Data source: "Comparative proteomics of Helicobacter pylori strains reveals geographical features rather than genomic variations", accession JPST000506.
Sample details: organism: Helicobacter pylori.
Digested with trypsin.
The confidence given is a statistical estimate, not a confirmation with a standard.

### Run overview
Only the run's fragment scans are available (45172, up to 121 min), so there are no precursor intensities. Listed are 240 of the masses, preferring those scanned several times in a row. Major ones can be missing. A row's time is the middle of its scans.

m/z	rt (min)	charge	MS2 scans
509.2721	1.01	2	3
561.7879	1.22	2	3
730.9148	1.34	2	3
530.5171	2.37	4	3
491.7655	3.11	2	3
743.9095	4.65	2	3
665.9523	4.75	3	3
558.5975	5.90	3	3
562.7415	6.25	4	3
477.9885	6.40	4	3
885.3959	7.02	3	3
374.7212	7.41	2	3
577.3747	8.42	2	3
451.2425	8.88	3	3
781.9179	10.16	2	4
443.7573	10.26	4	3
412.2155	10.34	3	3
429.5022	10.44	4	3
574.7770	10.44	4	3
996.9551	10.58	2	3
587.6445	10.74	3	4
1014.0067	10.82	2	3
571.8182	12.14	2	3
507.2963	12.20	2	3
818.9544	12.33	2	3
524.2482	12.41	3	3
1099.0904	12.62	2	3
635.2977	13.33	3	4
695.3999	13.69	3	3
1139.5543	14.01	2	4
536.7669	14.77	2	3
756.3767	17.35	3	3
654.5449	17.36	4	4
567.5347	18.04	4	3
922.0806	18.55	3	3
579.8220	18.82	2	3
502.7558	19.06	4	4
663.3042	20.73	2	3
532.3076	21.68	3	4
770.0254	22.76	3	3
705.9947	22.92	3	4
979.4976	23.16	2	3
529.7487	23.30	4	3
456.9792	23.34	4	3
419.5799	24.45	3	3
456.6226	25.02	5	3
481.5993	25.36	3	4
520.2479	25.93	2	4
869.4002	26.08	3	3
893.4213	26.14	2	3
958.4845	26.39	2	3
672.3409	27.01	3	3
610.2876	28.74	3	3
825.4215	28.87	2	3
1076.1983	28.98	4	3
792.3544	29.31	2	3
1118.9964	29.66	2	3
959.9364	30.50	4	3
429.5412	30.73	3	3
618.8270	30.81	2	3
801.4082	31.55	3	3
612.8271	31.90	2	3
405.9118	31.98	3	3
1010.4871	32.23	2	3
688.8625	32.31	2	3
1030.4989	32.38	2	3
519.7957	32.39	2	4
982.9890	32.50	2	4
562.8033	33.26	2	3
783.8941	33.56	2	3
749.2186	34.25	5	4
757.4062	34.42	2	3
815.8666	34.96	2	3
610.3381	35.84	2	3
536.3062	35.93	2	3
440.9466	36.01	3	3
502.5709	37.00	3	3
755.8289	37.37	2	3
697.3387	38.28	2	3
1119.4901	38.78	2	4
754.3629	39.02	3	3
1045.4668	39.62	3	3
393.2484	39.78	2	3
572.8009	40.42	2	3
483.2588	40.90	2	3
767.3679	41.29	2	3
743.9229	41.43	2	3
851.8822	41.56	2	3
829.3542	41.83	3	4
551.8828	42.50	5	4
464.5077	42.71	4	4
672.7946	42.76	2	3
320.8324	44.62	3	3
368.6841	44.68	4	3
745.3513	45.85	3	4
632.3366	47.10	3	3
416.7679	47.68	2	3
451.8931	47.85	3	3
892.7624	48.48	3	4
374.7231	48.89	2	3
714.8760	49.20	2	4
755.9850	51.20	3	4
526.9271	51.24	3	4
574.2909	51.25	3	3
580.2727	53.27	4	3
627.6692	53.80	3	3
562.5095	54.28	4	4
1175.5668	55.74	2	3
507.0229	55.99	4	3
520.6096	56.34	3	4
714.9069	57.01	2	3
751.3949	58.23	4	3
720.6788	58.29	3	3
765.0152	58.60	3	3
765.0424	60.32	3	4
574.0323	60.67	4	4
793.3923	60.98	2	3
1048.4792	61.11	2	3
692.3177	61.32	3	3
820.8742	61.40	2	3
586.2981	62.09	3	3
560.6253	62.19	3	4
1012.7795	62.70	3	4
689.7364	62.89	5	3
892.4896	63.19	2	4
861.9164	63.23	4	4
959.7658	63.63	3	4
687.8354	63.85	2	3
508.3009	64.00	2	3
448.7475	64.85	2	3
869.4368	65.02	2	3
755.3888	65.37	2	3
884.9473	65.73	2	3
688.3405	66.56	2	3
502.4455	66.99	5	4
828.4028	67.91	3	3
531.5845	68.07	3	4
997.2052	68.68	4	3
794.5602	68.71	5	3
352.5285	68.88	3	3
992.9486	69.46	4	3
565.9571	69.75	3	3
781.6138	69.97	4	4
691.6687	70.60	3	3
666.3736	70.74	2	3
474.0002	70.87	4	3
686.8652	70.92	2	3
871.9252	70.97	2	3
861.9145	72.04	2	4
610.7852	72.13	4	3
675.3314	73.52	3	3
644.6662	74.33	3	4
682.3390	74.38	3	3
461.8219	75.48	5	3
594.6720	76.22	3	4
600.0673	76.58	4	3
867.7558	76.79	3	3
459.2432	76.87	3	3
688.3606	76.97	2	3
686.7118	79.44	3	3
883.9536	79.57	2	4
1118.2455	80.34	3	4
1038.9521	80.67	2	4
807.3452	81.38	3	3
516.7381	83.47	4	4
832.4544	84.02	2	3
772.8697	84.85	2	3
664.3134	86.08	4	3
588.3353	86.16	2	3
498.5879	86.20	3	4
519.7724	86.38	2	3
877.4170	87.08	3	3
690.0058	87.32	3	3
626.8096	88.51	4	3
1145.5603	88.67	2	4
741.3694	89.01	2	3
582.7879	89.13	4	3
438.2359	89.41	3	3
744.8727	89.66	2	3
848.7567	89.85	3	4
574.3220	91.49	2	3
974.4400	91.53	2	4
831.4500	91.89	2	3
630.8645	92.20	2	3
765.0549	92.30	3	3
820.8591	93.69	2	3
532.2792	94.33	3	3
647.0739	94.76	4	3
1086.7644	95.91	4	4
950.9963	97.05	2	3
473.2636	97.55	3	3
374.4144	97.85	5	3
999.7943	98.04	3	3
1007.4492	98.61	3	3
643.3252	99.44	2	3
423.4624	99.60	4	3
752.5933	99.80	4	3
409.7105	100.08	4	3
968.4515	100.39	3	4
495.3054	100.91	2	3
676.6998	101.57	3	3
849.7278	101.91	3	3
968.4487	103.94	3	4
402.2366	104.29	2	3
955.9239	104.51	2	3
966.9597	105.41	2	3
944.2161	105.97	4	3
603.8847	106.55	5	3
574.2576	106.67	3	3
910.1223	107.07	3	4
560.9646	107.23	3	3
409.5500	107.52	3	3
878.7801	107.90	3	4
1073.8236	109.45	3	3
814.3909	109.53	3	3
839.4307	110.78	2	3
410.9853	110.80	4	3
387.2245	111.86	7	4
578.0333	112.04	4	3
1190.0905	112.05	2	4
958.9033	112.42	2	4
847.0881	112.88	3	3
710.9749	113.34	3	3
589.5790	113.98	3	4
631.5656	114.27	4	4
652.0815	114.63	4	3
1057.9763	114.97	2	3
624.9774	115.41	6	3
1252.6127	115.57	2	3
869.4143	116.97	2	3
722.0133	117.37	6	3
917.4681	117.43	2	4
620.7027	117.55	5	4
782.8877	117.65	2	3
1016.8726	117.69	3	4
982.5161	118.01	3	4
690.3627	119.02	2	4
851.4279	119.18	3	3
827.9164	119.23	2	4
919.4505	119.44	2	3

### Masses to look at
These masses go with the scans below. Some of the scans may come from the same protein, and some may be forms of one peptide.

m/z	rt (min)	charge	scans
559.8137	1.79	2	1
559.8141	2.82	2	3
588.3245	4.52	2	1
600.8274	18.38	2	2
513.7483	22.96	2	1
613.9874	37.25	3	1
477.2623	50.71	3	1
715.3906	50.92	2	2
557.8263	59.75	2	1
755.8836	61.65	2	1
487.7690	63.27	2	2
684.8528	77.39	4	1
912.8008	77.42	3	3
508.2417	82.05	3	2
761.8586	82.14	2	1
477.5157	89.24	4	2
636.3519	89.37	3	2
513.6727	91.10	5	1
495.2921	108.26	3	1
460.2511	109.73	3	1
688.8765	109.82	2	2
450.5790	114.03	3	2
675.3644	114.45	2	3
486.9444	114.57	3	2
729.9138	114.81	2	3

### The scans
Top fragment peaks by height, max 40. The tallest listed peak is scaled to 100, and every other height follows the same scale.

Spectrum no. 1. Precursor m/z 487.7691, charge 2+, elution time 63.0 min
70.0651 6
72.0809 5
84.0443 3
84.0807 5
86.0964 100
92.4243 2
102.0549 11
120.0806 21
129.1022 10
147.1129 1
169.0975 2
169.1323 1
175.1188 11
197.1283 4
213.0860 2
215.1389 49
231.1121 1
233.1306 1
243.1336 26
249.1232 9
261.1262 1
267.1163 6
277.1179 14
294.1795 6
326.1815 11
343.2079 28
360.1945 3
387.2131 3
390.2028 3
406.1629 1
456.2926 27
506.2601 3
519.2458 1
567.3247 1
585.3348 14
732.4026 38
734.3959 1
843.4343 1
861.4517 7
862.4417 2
Suggested sequence: LEFEIPAR (confidence 0.99)
Protein: Large ribosomal subunit assembly factor BipA (bipA, O25225)
Annotation:
86.0964: imm L/I
215.1389: a2
732.4026: y6
343.2079: y3
456.2926: y4
243.1336: b2
120.0806: imm F
585.3348: y5
277.1179: int(EF)
326.1815: y3-NH3
102.0549: imm E
175.1188: y1
249.1232: int(EF-CO)
861.4517: y7
70.0651: imm P
84.0443: imm E-H2O
390.2028: b3
169.0975: int(PA)
567.3247: y5-H2O
843.4343: y7-H2O
519.2458: b4
406.1629: int(EFE)

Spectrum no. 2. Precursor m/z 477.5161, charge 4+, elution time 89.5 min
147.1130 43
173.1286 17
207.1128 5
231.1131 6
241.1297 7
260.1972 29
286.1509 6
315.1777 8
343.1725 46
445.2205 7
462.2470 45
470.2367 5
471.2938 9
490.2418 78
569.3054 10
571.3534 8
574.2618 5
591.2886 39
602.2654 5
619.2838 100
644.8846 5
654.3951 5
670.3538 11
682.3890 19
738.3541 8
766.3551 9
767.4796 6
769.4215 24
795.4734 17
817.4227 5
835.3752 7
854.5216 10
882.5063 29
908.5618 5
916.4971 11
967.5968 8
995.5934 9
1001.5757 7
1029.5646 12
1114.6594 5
Suggested sequence: REGFEFSISRPEVIIK (confidence 0.99)
Protein: Large ribosomal subunit assembly factor BipA (bipA, O25225)
Annotation:
619.2838: b5
490.2418: b4
343.1725: b3
462.2470: a4
147.1130: y1
591.2886: a5
260.1972: y2
471.2938: y8²⁺
766.3551: b6
315.1777: a3
571.3534: y10²⁺
738.3541: a6
835.3752: b7-H2O
286.1509: b2
470.2367: int(SRPE)
644.8846: y11²⁺

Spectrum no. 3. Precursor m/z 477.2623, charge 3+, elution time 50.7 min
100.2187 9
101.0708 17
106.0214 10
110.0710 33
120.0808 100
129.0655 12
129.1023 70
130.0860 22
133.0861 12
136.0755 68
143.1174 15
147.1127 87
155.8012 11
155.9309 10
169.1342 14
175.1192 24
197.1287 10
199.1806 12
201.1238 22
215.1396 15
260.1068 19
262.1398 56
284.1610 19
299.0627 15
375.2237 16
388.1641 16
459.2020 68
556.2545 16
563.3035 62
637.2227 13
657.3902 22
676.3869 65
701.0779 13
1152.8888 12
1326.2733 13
Suggested sequence: MQQAPVVLSTLDK (confidence 0.99)
Protein: NADH-quinone oxidoreductase subunit B (nuoB, O25851)
Annotation:
147.1127: y1
129.1023: y1-H2O
459.2020: b4
676.3869: y6
563.3035: y5
262.1398: y2
130.0860: y1-NH3
201.1238: int(LS)
260.1068: b2
101.0708: imm Q
556.2545: b5
388.1641: b3
375.2237: y3
215.1396: int(TL)
169.1342: int(PV-CO)
197.1287: int(PV)

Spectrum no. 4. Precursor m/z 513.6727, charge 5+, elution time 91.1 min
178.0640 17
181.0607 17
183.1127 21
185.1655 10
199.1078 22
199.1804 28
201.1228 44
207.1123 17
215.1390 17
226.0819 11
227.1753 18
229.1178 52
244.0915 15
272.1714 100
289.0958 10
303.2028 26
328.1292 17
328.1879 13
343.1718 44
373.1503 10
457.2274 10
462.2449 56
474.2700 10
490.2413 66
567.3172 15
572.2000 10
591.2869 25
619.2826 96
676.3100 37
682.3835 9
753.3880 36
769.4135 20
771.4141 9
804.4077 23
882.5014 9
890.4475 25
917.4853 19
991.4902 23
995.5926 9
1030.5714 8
Relative to scan 2, the neutral mass is about 657.29 Da heavier. Recurring here: that scan's b3, b4 and b5. Shifted by that mass: that scan's y1 to 804.4077 (y7 here), y2 to 917.4853 (y8 here).
Suggested sequence: REGFEFSISRPEVIIKEEN[Deamidated]GVK (confidence 0.85)
Protein: Large ribosomal subunit assembly factor BipA (bipA, O25225)
Annotation:
619.2826: b5
490.2413: b4
462.2449: a4
343.1718: b3
676.3100: y6
303.2028: y3
591.2869: a5
804.4077: y7
917.4853: y8
1030.5714: y9

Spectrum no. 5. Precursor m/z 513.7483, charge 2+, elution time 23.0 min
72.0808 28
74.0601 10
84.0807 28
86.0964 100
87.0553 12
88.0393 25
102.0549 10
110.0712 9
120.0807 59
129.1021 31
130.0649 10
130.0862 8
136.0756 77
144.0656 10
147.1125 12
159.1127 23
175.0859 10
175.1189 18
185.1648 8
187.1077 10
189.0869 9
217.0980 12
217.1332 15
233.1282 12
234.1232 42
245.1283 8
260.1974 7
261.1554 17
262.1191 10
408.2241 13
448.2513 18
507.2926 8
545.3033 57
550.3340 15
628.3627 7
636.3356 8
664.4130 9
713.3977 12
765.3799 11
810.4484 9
Suggested sequence: NFEEVFNK (confidence 0.99)
Protein: Peptidase M23 (AA973_06495, A0A1A9HA22)
Annotation:
120.0807: imm F
234.1232: a2
129.1021: y1-H2O
72.0808: imm V
84.0807: imm K-NH3
261.1554: y2
408.2241: y3
147.1125: y1
87.0553: a1
765.3799: y6
102.0549: imm E
262.1191: b2
130.0862: y1-NH3
507.2926: y4
636.3356: y5

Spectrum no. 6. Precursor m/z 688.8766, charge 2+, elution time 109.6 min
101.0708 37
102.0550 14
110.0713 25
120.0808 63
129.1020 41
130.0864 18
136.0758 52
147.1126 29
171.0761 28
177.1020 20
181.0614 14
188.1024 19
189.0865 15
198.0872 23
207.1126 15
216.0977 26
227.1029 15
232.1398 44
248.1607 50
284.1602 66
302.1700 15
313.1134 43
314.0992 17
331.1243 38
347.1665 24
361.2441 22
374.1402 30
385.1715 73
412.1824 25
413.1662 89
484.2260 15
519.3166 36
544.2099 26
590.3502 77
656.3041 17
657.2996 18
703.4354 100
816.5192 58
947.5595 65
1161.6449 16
Suggested sequence: QSDVMIIAGTLTK (confidence 0.99)
Protein: NADH-quinone oxidoreductase subunit B (nuoB, O25851)
Annotation:
703.4354: y7
413.1662: b4-NH3
590.3502: y6
947.5595: y9
816.5192: y8
248.1607: y2
313.1134: b3-H2O
129.1020: y1-H2O
331.1243: b3
101.0708: a1
519.3166: y5
147.1126: y1
216.0977: b2
544.2099: b5-NH3
412.1824: b4-H2O
198.0872: b2-H2O
361.2441: y3
188.1024: a2
130.0864: y1-NH3
314.0992: b3-NH3
656.3041: b6-H2O
1161.6449: y11

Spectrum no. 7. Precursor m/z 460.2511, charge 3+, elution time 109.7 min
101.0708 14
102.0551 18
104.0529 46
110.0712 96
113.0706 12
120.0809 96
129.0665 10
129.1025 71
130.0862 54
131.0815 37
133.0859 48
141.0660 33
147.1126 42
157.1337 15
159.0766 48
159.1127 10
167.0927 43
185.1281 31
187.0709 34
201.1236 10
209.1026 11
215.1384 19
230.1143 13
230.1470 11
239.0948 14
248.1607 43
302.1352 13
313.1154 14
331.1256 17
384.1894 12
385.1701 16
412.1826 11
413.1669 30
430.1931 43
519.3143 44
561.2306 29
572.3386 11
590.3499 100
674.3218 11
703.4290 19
Suggested sequence: QSDVMIIAGTLTK at M+2 (confidence 0.90)
Protein: NADH-quinone oxidoreductase subunit B (nuoB, O25851)
Annotation:
590.3499: y6
129.1025: y1-H2O
130.0862: y1-NH3
159.0766: int(GT)
104.0529: imm M
519.3143: y5
248.1607: y2
430.1931: b4
147.1126: y1
131.0815: int(GT-CO)
141.0660: int(GT-H2O)
185.1281: int(IA)
413.1669: b4-NH3
561.2306: b5
215.1384: int(TL)
703.4290: y7
331.1256: b3
157.1337: int(IA-CO)
101.0708: a1
313.1154: b3-H2O
302.1352: int(SDV)
230.1143: int(AGT)
412.1826: b4-H2O
230.1470: y2-H2O
674.3218: b6
572.3386: y6-H2O
129.0665: int(AG)

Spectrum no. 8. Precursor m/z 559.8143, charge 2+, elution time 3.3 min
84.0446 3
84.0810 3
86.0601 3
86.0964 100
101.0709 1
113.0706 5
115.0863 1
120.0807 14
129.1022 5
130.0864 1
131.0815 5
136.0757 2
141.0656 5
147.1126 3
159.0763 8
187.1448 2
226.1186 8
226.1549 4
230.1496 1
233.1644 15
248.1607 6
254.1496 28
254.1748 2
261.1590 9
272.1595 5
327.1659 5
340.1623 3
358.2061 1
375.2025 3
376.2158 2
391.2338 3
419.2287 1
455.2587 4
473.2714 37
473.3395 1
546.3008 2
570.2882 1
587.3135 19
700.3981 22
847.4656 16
Suggested sequence: GTLFINPQTK (confidence 0.99)
Protein: Large ribosomal subunit assembly factor BipA (bipA, O25225)
Annotation:
86.0964: imm L/I
473.2714: y4
254.1496: b3-H2O
700.3981: y6
587.3135: y5
847.4656: y7
233.1644: int(LF-CO)
120.0807: imm F
261.1590: int(LF)
159.0763: b2
226.1186: int(PQ)
248.1607: y2
141.0656: b2-H2O
327.1659: int(PQT)
272.1595: b3
131.0815: a2
129.1022: y1-H2O
455.2587: y4-H2O
84.0446: imm Q-NH3
147.1126: y1
84.0810: imm K-NH3
391.2338: a4
375.2025: int(FIN)
340.1623: int(NPQ)
376.2158: y3
101.0709: imm Q
130.0864: y1-NH3
570.2882: y5-NH3
358.2061: y3-H2O
419.2287: b4
230.1496: y2-H2O

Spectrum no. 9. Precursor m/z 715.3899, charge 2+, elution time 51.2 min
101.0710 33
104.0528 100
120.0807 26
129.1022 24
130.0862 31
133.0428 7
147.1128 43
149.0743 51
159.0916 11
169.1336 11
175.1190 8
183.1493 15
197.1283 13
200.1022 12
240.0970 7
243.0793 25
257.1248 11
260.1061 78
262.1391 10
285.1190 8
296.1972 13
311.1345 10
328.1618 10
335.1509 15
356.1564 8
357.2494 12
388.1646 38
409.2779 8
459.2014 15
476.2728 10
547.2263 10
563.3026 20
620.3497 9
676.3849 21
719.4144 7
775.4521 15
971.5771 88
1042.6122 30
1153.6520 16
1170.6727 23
Same neutral mass as scan 3, at another charge and at about the same time. Shared peaks include that scan's b2, b3, b4, y1, y2, y5 and y6.
Suggested sequence: MQQAPVVLSTLDK (confidence 0.99)
Protein: NADH-quinone oxidoreductase subunit B (nuoB, O25851)
Annotation:
104.0528: imm M
971.5771: y9
260.1061: b2
147.1128: y1
388.1646: b3
101.0710: imm Q
130.0862: y1-NH3
1042.6122: y10
243.0793: b2-NH3
129.1022: y1-H2O
1170.6727: y11
676.3849: y6
563.3026: y5
1153.6520: y11-NH3
459.2014: b4
775.4521: y7
296.1972: int(PVV)
197.1283: int(PV)
200.1022: int(QA)
257.1248: int(QQ)
169.1336: int(PV-CO)
476.2728: y4
328.1618: int(QQA)
262.1391: y2
409.2779: int(PVVL)

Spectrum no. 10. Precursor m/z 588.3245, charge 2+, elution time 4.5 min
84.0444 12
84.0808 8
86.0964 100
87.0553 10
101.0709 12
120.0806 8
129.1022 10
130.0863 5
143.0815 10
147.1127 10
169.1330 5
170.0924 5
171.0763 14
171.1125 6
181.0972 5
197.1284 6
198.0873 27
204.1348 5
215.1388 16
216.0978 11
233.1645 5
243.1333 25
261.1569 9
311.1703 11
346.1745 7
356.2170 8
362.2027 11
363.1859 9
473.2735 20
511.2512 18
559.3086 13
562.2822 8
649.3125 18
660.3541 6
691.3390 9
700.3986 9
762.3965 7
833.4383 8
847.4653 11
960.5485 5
Relative to scan 8, this peptide measures about 57.02 Da heavier. Recurring here: scan 8's y1, y4, y6 and y7. Moved by the same mass: scan 8's b2 to 216.0978.
Suggested sequence: [Carbamidomethyl]-GTLFINPQTK (confidence 0.70)
Protein: Large ribosomal subunit assembly factor BipA (bipA, O25225), if the peptide is right
Annotation:
86.0964: imm L/I
198.0873: b2-H2O
473.2735: y4
215.1388: int(TL)
101.0709: imm Q
84.0444: imm Q-NH3
311.1703: b3-H2O
847.4653: y7
216.0978: b2
147.1127: y1
129.1022: y1-H2O
87.0553: a1
700.3986: y6
84.0808: imm K-NH3
120.0806: imm F
197.1284: int(TL-H2O)
960.5485: y8
130.0863: y1-NH3

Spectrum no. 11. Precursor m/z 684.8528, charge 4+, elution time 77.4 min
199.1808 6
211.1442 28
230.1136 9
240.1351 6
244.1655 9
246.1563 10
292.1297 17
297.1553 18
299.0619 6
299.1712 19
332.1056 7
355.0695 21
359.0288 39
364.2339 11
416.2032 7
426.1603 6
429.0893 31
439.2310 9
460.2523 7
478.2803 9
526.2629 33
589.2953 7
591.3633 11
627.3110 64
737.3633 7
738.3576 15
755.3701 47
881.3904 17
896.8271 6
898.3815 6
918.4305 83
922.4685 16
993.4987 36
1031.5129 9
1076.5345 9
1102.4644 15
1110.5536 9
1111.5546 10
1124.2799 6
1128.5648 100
Suggested sequence: LIHGGISEDATTGAVSVPIYQTSTYR (confidence 0.90)
Protein: Cystathionine gamma-synthase (BB451_00905, A0AB73RRE6)
Annotation:
1128.5648: y9
918.4305: y7
627.3110: y5
755.3701: y6
993.4987: b10
526.2629: y4
211.1442: int(PI)
292.1297: int(YQ)
922.4685: b9
364.2339: b3
591.3633: b6
1111.5546: y9-NH3
1031.5129: y8
1110.5536: y9-H2O
230.1136: int(QT)
1076.5345: b11-H2O
439.2310: y3
478.2803: b5
737.3633: y6-H2O
589.2953: b12-H2O²⁺
199.1808: a2

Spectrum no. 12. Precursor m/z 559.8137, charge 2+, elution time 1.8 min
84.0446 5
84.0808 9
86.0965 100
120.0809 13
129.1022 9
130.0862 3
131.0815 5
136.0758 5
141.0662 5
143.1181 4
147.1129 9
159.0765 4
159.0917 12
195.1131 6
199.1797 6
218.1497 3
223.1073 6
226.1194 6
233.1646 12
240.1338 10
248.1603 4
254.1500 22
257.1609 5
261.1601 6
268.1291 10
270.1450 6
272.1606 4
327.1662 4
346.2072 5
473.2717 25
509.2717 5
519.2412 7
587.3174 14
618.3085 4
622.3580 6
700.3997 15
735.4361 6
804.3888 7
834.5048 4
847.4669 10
Same precursor as scan 8, but 2 min earlier. Recurring here: that scan's b2, b3, y1, y2, y4, y5, y6 and y7.
Suggested sequence: GTLFINPQTK (confidence 0.99)
Protein: Large ribosomal subunit assembly factor BipA (bipA, O25225)
Annotation:
86.0965: imm L/I
473.2717: y4
254.1500: b3-H2O
700.3997: y6
587.3174: y5
120.0809: imm F
233.1646: int(LF-CO)
847.4669: y7
84.0808: imm K-NH3
129.1022: y1-H2O
147.1129: y1
261.1601: int(LF)
226.1194: int(PQ)
141.0662: b2-H2O
131.0815: a2
84.0446: imm Q-NH3
159.0765: b2
272.1606: b3
327.1662: int(PQT)
248.1603: y2
130.0862: y1-NH3

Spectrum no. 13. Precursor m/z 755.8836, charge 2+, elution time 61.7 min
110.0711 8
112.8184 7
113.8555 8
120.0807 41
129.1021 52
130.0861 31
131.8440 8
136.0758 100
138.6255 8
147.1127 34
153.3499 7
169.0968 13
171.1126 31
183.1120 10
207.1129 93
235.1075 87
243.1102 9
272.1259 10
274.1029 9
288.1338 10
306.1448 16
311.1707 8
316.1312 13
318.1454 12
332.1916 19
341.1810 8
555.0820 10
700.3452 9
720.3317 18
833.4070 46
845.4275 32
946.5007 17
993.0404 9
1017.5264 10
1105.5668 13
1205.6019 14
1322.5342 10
Suggested sequence: AYATSALLC[Carbamidomethyl]VENAK (confidence 0.99)
Protein: Protein co-occurring with transport systems (A0A6F8E906)
Annotation:
136.0758: imm Y
207.1129: a2
235.1075: b2
129.1021: y1-H2O
833.4070: y7
147.1127: y1
130.0861: y1-NH3
332.1916: y3
720.3317: y6
946.5007: y8
306.1448: b3
1205.6019: y11
288.1338: b3-H2O
1017.5264: y9

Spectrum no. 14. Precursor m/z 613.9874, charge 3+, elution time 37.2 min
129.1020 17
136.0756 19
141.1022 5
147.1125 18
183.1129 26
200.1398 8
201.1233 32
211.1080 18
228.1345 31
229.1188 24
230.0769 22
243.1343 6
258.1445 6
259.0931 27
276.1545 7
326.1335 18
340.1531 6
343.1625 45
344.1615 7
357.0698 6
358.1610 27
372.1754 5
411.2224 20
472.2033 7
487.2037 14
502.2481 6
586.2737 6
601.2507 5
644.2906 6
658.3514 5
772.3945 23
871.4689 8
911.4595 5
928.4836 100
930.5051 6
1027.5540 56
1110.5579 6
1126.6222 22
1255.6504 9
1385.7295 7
Suggested sequence: INDLEEVVGVNRPEEK (confidence 0.99)
Protein: Peptidase M23 (AA973_06495, A0A1A9HA22)
Annotation:
928.4836: y8
1027.5540: y9
343.1625: b3
201.1233: int(DL-CO)
228.1345: b2
259.0931: int(EE)
358.1610: int(DLE)
229.1188: int(DL)
772.3945: y6
230.0769: int(ND)
1126.6222: y10
211.1080: b2-NH3
147.1125: y1
326.1335: b3-NH3
129.1020: y1-H2O
487.2037: int(DLEE)
1255.6504: y11
871.4689: y7
200.1398: a2
276.1545: y2
472.2033: int(NDLE)
258.1445: y2-H2O
502.2481: y4
243.1343: int(LE)
340.1531: int(DLE-H2O)
658.3514: y5
372.1754: int(LEE)
911.4595: y8-NH3

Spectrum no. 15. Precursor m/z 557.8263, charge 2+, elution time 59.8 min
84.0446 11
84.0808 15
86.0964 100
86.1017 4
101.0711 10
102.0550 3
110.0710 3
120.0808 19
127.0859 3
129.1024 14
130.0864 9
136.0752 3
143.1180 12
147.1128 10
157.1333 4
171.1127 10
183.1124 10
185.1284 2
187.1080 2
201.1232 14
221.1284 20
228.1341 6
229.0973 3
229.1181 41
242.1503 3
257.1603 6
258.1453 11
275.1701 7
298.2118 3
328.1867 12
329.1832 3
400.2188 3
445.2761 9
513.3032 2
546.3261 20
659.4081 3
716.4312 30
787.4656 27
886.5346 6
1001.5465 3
Suggested sequence: LDVAGITGLQK (confidence 0.99)
Protein: Peptidase M23 (AA973_06495, A0A1A9HA22)
Annotation:
86.0964: imm L/I
229.1181: b2
716.4312: y7
787.4656: y8
546.3261: y5
84.0808: imm K-NH3
129.1024: y1-H2O
201.1232: a2
143.1180: int(VA-CO)
328.1867: b3
258.1453: y2-NH3
84.0446: imm Q-NH3
171.1127: int(VA)
101.0711: imm Q
147.1128: y1
445.2761: y4
130.0864: y1-NH3
275.1701: y2
228.1341: int(VAG)
257.1603: y2-H2O
886.5346: y9
400.2188: int(TGLQ)
659.4081: y6
242.1503: int(LQ)
329.1832: int(GITG)

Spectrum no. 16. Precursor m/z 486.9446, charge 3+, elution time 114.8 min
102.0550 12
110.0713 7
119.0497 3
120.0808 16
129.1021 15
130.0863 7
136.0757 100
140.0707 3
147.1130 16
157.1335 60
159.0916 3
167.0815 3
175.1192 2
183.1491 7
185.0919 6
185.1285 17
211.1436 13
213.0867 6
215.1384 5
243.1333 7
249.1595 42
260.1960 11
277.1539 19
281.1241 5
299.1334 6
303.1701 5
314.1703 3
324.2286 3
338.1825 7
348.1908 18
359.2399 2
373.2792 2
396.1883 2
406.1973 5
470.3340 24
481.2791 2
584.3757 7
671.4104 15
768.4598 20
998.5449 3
Suggested sequence: ALYLETPSNPLLK (confidence 0.99)
Protein: Cystathionine gamma-synthase (BB451_00905, A0AB73RRE6)
Annotation:
136.0757: imm Y
157.1335: a2
249.1595: int(LY-CO)
470.3340: y4
768.4598: y7
277.1539: int(LY)
348.1908: b3
185.1285: b2
147.1130: y1
129.1021: y1-H2O
671.4104: y6
211.1436: int(PL)
102.0550: imm E
260.1960: y2
130.0863: y1-NH3
243.1333: int(LE)
584.3757: y5
183.1491: int(PL-CO)
299.1334: int(PSN)
185.0919: int(PS)
215.1384: int(LE-CO)
406.1973: int(YLE)
281.1241: int(PSN-H2O)
998.5449: y9
324.2286: int(PLL)
167.0815: int(PS-H2O)
396.1883: int(PSNP)
373.2792: y3

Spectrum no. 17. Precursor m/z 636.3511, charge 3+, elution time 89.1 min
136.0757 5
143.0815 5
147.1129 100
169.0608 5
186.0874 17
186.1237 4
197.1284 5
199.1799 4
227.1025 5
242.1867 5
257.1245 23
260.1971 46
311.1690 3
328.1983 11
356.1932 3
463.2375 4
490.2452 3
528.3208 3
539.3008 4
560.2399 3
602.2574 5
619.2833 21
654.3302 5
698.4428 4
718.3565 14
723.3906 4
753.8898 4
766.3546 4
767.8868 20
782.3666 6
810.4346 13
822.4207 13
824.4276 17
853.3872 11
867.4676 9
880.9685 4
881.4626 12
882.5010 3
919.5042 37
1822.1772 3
The same neutral mass as scan 2, at another charge and at about the same time. Shared peaks include that scan's b4, b5, b6, y1 and y2.
Suggested sequence: REGFEFSISRPEVIIK (confidence 0.99)
Protein: Large ribosomal subunit assembly factor BipA (bipA, O25225)
Annotation:
147.1129: y1
260.1971: y2
619.2833: b5
767.8868: b13²⁺
824.4276: b14²⁺
718.3565: b12²⁺
853.3872: b7
867.4676: y15-NH3²⁺
227.1025: int(PE)
242.1867: y2-H2O
602.2574: b5-NH3
766.3546: b6
698.4428: y6
880.9685: b15²⁺
490.2452: b4

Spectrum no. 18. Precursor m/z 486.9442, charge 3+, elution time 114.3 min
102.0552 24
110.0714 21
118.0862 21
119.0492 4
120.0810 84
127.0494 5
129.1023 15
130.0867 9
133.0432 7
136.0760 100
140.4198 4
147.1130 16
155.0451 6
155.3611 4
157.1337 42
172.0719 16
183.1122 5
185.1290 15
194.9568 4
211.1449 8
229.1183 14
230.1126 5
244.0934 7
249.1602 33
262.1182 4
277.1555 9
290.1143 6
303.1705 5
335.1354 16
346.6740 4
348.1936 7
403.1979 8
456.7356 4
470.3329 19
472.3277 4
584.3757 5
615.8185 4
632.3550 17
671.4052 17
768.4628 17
The same precursor as scan 16. Recurring here: scan 16's b2, b3, y1, y4, y5, y6 and y7.
Suggested sequence: ALYLETPSNPLLK (confidence 0.99)
Protein: Cystathionine gamma-synthase (BB451_00905, A0AB73RRE6)
Annotation:
136.0760: imm Y
157.1337: a2
249.1602: int(LY-CO)
102.0552: imm E
470.3329: y4
768.4628: y7
671.4052: y6
147.1130: y1
185.1290: b2
129.1023: y1-H2O
130.0867: y1-NH3
277.1555: int(LY)
211.1449: int(PL)
348.1936: b3
584.3757: y5

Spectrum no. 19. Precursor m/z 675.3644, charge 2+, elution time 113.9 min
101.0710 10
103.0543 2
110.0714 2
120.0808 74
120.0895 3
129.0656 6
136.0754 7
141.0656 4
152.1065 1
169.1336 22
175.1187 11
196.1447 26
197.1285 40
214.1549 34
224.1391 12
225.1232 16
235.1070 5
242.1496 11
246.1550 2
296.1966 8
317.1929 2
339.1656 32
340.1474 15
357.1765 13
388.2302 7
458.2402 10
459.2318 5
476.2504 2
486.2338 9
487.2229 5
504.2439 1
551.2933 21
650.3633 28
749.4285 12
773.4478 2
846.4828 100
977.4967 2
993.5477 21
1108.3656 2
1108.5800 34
Suggested sequence: QLDFPVVYAAAR (confidence 0.99)
Protein: Large ribosomal subunit assembly factor BipA (bipA, O25225)
Annotation:
846.4828: y8
120.0808: imm F
197.1285: int(PV)
1108.5800: y10
214.1549: a2
339.1656: b3-H2O
650.3633: y6
169.1336: int(PV-CO)
993.5477: y9
551.2933: y5
225.1232: b2-NH3
340.1474: b3-NH3
357.1765: b3
749.4285: y7
224.1391: b2-H2O
242.1496: b2
175.1187: y1
101.0710: a1
486.2338: b4-H2O
296.1966: int(PVV)
136.0754: imm Y
388.2302: y4
487.2229: b4-NH3
235.1070: int(YA)
317.1929: y3
246.1550: y2
476.2504: a4
504.2439: b4

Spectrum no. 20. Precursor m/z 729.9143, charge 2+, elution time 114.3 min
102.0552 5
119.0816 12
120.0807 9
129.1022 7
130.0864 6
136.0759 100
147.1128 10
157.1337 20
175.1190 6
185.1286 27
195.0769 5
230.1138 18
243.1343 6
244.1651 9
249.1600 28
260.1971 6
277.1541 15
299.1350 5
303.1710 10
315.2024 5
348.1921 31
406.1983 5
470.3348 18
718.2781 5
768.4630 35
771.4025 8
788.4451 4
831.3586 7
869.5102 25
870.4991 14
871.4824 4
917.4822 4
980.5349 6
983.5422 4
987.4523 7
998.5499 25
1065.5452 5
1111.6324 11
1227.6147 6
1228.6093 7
Same neutral mass as scan 16, in a different charge state. The peaks in common include scan 16's b2, b3, y1, y2, y4, y7 and y9.
Suggested sequence: ALYLETPSNPLLK (confidence 0.99)
Protein: Cystathionine gamma-synthase (BB451_00905, A0AB73RRE6)
Annotation:
136.0759: imm Y
768.4630: y7
348.1921: b3
249.1600: int(LY-CO)
185.1286: b2
869.5102: y8
998.5499: y9
157.1337: a2
470.3348: y4
277.1541: int(LY)
1111.6324: y10
147.1128: y1
129.1022: y1-H2O
980.5349: y9-H2O
243.1343: int(LE)
260.1971: y2
130.0864: y1-NH3
299.1350: int(PSN)
406.1983: int(YLE)
102.0552: imm E

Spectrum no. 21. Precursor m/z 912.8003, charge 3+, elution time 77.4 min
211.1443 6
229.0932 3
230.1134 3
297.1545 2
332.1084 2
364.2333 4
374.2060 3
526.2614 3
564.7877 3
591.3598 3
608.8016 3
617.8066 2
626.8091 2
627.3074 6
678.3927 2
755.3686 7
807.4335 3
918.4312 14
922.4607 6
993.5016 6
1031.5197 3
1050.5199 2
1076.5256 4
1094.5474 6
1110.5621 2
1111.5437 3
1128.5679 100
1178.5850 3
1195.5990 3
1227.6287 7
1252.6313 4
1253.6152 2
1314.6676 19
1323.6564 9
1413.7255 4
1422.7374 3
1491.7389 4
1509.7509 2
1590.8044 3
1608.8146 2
Same neutral mass as scan 11, in a different charge state and at about the same time. The peaks in common include scan 11's b9, b10, y4, y5, y6, y7, y8 and y9.
Suggested sequence: LIHGGISEDATTGAVSVPIYQTSTYR (confidence 0.99)
Protein: Cystathionine gamma-synthase (BB451_00905, A0AB73RRE6)
Annotation:
1128.5679: y9
1314.6676: y11
918.4312: y7
1323.6564: b14
755.3686: y6
1227.6287: y10
922.4607: b9
627.3074: y5
993.5016: b10
211.1443: int(PI)
1094.5474: b11
1491.7389: b16-H2O
1076.5256: b11-H2O
364.2333: b3
1413.7255: y12
1252.6313: b13
1590.8044: b17-H2O
591.3598: b6
526.2614: y4
1031.5197: y8
1111.5437: y9-NH3
564.7877: y9²⁺
374.2060: int(PIY)
1195.5990: b12
230.1134: int(QT)
807.4335: b8
1422.7374: b15
1110.5621: y9-H2O
1608.8146: b17
617.8066: b13-H2O²⁺
1509.7509: b16
678.3927: b7
332.1084: int(SED)
626.8091: b13²⁺

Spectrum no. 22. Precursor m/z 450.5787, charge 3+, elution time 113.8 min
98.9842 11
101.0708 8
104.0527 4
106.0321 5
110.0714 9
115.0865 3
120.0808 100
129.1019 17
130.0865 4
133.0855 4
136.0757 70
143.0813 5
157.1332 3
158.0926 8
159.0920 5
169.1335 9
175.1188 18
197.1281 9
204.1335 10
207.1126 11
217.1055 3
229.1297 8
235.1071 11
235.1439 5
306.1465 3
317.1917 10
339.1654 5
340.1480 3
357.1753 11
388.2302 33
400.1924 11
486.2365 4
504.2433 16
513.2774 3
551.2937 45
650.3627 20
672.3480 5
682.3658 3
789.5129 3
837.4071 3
Same neutral mass as scan 19, in a different charge state and at about the same time. The peaks in common include scan 19's b3, b4, y1, y3, y4, y5 and y6.
Suggested sequence: QLDFPVVYAAAR (confidence 0.99)
Protein: Large ribosomal subunit assembly factor BipA (bipA, O25225)
Annotation:
120.0808: imm F
136.0757: imm Y
551.2937: y5
388.2302: y4
650.3627: y6
175.1188: y1
504.2433: b4
207.1126: int(YA-CO)
357.1753: b3
235.1071: int(YA)
317.1917: y3
169.1335: int(PV-CO)
197.1281: int(PV)
158.0926: y1-NH3
101.0708: a1
229.1297: y2-NH3
143.0813: int(AA)
339.1654: b3-H2O
486.2365: b4-H2O
340.1480: b3-NH3
115.0865: int(AA-CO)
306.1465: int(YAA)

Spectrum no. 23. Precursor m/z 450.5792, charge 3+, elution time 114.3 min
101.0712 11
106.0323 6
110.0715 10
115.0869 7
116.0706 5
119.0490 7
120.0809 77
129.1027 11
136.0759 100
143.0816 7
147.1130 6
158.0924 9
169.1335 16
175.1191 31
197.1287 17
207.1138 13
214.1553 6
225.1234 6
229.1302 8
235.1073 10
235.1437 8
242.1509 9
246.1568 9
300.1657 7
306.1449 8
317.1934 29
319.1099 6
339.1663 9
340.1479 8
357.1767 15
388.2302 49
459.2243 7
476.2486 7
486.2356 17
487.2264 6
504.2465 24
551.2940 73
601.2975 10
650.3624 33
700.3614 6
The same precursor as scan 22. Recurring here: scan 22's b3, b4, y1, y3, y4, y5 and y6.
Suggested sequence: QLDFPVVYAAAR (confidence 0.99)
Protein: Large ribosomal subunit assembly factor BipA (bipA, O25225)
Annotation:
136.0759: imm Y
120.0809: imm F
551.2940: y5
388.2302: y4
650.3624: y6
175.1191: y1
317.1934: y3
504.2465: b4
486.2356: b4-H2O
197.1287: int(PV)
169.1335: int(PV-CO)
357.1767: b3
207.1138: int(YA-CO)
101.0712: a1
235.1073: int(YA)
601.2975: b5
158.0924: y1-NH3
246.1568: y2
339.1663: b3-H2O
242.1509: b2
306.1449: int(YAA)
340.1479: b3-NH3
229.1302: y2-NH3
143.0816: int(AA)
300.1657: y3-NH3
115.0869: int(AA-CO)
476.2486: a4
459.2243: int(DFPV)
225.1234: b2-NH3
700.3614: b6
214.1553: a2

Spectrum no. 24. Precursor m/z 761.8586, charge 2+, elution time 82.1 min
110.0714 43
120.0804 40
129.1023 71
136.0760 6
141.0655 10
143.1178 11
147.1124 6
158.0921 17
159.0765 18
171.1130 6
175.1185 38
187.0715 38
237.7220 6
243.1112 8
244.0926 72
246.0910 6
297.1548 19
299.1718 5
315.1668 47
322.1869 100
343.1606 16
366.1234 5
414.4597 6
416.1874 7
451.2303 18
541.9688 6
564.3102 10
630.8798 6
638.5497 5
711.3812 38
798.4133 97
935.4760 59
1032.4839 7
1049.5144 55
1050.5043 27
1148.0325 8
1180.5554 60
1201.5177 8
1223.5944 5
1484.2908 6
Suggested sequence: GEGVMNHSFLEFR (confidence 0.99)
Protein: Large ribosomal subunit assembly factor BipA (bipA, O25225)
Annotation:
322.1869: y2
798.4133: y6
244.0926: b3
1180.5554: y9
935.4760: y7
1049.5144: y8
315.1668: a4
110.0714: imm H
120.0804: imm F
711.3812: y5
175.1185: y1
187.0715: b2
159.0765: a2
451.2303: y3
158.0921: y1-NH3
343.1606: b4
564.3102: y4
1201.5177: b11
1032.4839: y8-NH3
246.0910: int(MN)

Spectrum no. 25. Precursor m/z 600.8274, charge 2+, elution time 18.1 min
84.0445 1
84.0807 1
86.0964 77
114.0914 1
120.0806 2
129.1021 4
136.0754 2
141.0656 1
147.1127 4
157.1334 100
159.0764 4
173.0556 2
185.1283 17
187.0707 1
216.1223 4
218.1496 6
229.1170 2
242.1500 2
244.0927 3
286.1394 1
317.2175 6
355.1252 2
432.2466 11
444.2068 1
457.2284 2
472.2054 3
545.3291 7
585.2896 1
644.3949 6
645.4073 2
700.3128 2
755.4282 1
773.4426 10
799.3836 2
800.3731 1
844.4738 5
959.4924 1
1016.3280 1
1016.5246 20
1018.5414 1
Suggested sequence: unidentified

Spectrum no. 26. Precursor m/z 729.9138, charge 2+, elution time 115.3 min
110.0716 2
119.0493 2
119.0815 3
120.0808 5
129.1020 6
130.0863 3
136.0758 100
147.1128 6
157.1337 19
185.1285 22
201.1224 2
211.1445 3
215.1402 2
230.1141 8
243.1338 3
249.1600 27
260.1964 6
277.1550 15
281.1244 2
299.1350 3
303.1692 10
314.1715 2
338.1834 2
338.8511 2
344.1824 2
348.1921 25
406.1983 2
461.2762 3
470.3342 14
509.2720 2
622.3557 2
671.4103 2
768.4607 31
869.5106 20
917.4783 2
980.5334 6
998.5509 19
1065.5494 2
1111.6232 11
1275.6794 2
Same precursor as scan 20. Shared peaks include scan 20's b2, b3, y1, y2, y4, y7, y8 and y9.
Suggested sequence: ALYLETPSNPLLK (confidence 0.99)
Protein: Cystathionine gamma-synthase (BB451_00905, A0AB73RRE6)
Annotation:
136.0758: imm Y
768.4607: y7
249.1600: int(LY-CO)
348.1921: b3
185.1285: b2
869.5106: y8
998.5509: y9
157.1337: a2
277.1550: int(LY)
470.3342: y4
147.1128: y1
260.1964: y2
129.1020: y1-H2O
980.5334: y9-H2O
243.1338: int(LE)
461.2762: b4
299.1350: int(PSN)
211.1445: int(PL)
130.0863: y1-NH3
281.1244: int(PSN-H2O)
622.3557: int(PSNPLL)
671.4103: y6
509.2720: int(PSNPL)
406.1983: int(YLE)
344.1824: int(LET)
215.1402: int(LE-CO)

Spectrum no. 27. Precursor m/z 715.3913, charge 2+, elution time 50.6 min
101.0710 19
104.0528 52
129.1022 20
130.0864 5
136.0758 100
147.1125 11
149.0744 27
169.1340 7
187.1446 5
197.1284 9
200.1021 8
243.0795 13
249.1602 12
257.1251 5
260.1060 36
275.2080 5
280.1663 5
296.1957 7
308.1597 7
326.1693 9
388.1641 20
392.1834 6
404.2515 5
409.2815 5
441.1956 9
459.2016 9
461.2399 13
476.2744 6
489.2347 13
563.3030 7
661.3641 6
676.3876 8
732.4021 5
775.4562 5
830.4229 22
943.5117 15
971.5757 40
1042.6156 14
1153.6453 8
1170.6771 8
Same precursor as scan 9. Shared peaks include scan 9's y1, y4, y5, y6, y7, y9, y10 and y11.
Suggested sequence: MQQAPVVLSTLDK (confidence 0.99)
Protein: NADH-quinone oxidoreductase subunit B (nuoB, O25851)
Annotation:
104.0528: imm M
971.5757: y9
260.1060: b2
388.1641: b3
129.1022: y1-H2O
101.0710: imm Q
1042.6156: y10
243.0795: b2-NH3
147.1125: y1
459.2016: b4
197.1284: int(PV)
441.1956: b4-H2O
200.1021: int(QA)
1170.6771: y11
676.3876: y6
1153.6453: y11-NH3
563.3030: y5
169.1340: int(PV-CO)
296.1957: int(PVV)
476.2744: y4
130.0864: y1-NH3
257.1251: int(QQ)
775.4562: y7
409.2815: int(PVVL)

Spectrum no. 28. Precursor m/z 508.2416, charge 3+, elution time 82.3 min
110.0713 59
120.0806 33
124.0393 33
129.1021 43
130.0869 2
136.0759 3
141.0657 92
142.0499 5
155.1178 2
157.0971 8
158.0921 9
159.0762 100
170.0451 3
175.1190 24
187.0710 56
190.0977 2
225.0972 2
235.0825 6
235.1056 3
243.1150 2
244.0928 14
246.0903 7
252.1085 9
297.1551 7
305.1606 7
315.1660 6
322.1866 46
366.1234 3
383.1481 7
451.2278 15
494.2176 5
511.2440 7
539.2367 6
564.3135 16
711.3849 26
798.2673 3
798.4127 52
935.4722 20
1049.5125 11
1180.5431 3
Same neutral mass as scan 24, at another charge and at about the same time. The peaks in common include scan 24's y2, y3, y4, y5, y6, y7, y8 and y9.
Suggested sequence: GEGVMNHSFLEFR (confidence 0.99)
Protein: Large ribosomal subunit assembly factor BipA (bipA, O25225)
Annotation:
159.0762: a2
110.0713: imm H
187.0710: b2
798.4127: y6
322.1866: y2
129.1021: int(GV-CO)
120.0806: imm F
711.3849: y5
175.1190: y1
935.4722: y7
564.3135: y4
451.2278: y3
244.0928: b3
1049.5125: y8
158.0921: y1-NH3
252.1085: int(NH)
157.0971: int(GV)
246.0903: int(MN)
305.1606: y2-NH3
383.1481: int(MNH)
1180.5431: y9
235.1056: int(SF)
225.0972: int(HS)

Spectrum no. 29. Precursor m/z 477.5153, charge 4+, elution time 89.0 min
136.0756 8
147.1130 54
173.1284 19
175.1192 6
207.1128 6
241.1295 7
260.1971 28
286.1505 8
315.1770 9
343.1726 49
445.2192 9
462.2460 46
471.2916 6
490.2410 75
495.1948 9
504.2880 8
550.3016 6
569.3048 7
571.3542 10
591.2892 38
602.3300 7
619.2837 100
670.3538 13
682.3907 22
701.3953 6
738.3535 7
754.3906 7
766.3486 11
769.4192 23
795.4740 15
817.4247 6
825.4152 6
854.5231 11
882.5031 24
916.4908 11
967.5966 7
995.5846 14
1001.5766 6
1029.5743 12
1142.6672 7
The same neutral mass as scan 17, at another charge and at about the same time. The peaks in common include that scan's b4, b5, b6, y1 and y2.
Suggested sequence: REGFEFSISRPEVIIK (confidence 0.99)
Protein: Large ribosomal subunit assembly factor BipA (bipA, O25225)
Annotation:
619.2837: b5
490.2410: b4
147.1130: y1
343.1726: b3
462.2460: a4
591.2892: a5
260.1971: y2
766.3486: b6
571.3542: y10²⁺
315.1770: a3
286.1505: b2
738.3535: a6
471.2916: y8²⁺

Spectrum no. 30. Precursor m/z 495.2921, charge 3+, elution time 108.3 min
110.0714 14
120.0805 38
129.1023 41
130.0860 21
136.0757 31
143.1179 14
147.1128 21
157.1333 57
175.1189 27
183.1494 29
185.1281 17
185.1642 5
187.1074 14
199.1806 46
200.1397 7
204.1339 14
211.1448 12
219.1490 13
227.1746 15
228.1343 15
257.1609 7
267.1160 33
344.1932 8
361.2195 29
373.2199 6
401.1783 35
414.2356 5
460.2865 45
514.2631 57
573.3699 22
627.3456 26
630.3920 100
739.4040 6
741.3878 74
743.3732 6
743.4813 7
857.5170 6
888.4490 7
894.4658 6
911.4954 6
Suggested sequence: REDLINIGLVSVR (confidence 0.99)
Protein: Protein co-occurring with transport systems (A0A6F8E906)
Annotation:
630.3920: y6
741.3878: b6
514.2631: b4
199.1806: int(LI-CO)
460.2865: y4
401.1783: b3
361.2195: y3
175.1189: y1
627.3456: b5
573.3699: y5
228.1343: int(IN)
227.1746: int(LI)
187.1074: int(VS)
344.1932: y3-NH3
200.1397: int(IN-CO)
743.4813: y7
257.1609: y2-NH3
894.4658: b8-NH3
911.4954: b8
857.5170: y8

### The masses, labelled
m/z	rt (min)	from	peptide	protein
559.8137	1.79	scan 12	GTLFINPQTK	bipA
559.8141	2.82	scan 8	GTLFINPQTK	bipA
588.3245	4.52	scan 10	[Carbamidomethyl]-GTLFINPQTK (uncertain)	bipA, if the peptide is right
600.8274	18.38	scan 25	unlabelled	-
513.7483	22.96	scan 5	NFEEVFNK	Peptidase M23 (A0A1A9HA22)
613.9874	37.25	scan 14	INDLEEVVGVNRPEEK	Peptidase M23 (A0A1A9HA22)
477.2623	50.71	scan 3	MQQAPVVLSTLDK	nuoB
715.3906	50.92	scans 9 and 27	MQQAPVVLSTLDK	nuoB
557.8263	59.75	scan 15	LDVAGITGLQK	Peptidase M23 (A0A1A9HA22)
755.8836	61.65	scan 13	AYATSALLC[Carbamidomethyl]VENAK	Protein co-occurring with transport systems (A0A6F8E906)
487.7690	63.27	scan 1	LEFEIPAR	bipA
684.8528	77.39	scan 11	LIHGGISEDATTGAVSVPIYQTSTYR	Cystathionine gamma-synthase (A0AB73RRE6)
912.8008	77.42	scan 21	LIHGGISEDATTGAVSVPIYQTSTYR	Cystathionine gamma-synthase (A0AB73RRE6)
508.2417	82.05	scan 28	GEGVMNHSFLEFR	bipA
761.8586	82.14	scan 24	GEGVMNHSFLEFR	bipA
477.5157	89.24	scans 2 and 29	REGFEFSISRPEVIIK	bipA
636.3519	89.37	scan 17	REGFEFSISRPEVIIK	bipA
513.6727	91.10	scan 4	REGFEFSISRPEVIIKEEN[Deamidated]GVK	bipA
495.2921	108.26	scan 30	REDLINIGLVSVR	Protein co-occurring with transport systems (A0A6F8E906)
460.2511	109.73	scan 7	QSDVMIIAGTLTK at M+2	nuoB
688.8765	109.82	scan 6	QSDVMIIAGTLTK	nuoB
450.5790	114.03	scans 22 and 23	QLDFPVVYAAAR	bipA
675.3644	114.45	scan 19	QLDFPVVYAAAR	bipA
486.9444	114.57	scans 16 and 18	ALYLETPSNPLLK	Cystathionine gamma-synthase (A0AB73RRE6)
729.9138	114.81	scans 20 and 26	ALYLETPSNPLLK	Cystathionine gamma-synthase (A0AB73RRE6)

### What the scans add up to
- Scans 1, 2, 4, 8, 12, 17, 19, 22, 23, 24, 28 and 29: 6 peptides of Large ribosomal subunit assembly factor BipA (bipA, O25225). These scans cover residues 156-167, 373-394, 437-444, 459-471 and 505-514 of its 599 residues. Scan 10 may belong here too.
- Scans 3, 6, 7, 9 and 27: 2 peptides of NADH-quinone oxidoreductase subunit B (nuoB, O25851). These scans cover residues 1-13 and 60-72 of its 159 residues.
- Scans 5, 14 and 15: 3 peptides of Peptidase M23 (AA973_06495, A0A1A9HA22). These scans cover residues 97-112, 121-131 and 273-280 of its 311 residues.
- Scans 11, 16, 18, 20, 21 and 26: 2 peptides of Cystathionine gamma-synthase (BB451_00905, A0AB73RRE6). These scans cover residues 7-32 and 137-149 of its 380 residues.
- Scans 13 and 30: 2 peptides of Protein co-occurring with transport systems (A0A6F8E906). These scans cover residues 82-94 and 109-122 of its 190 residues.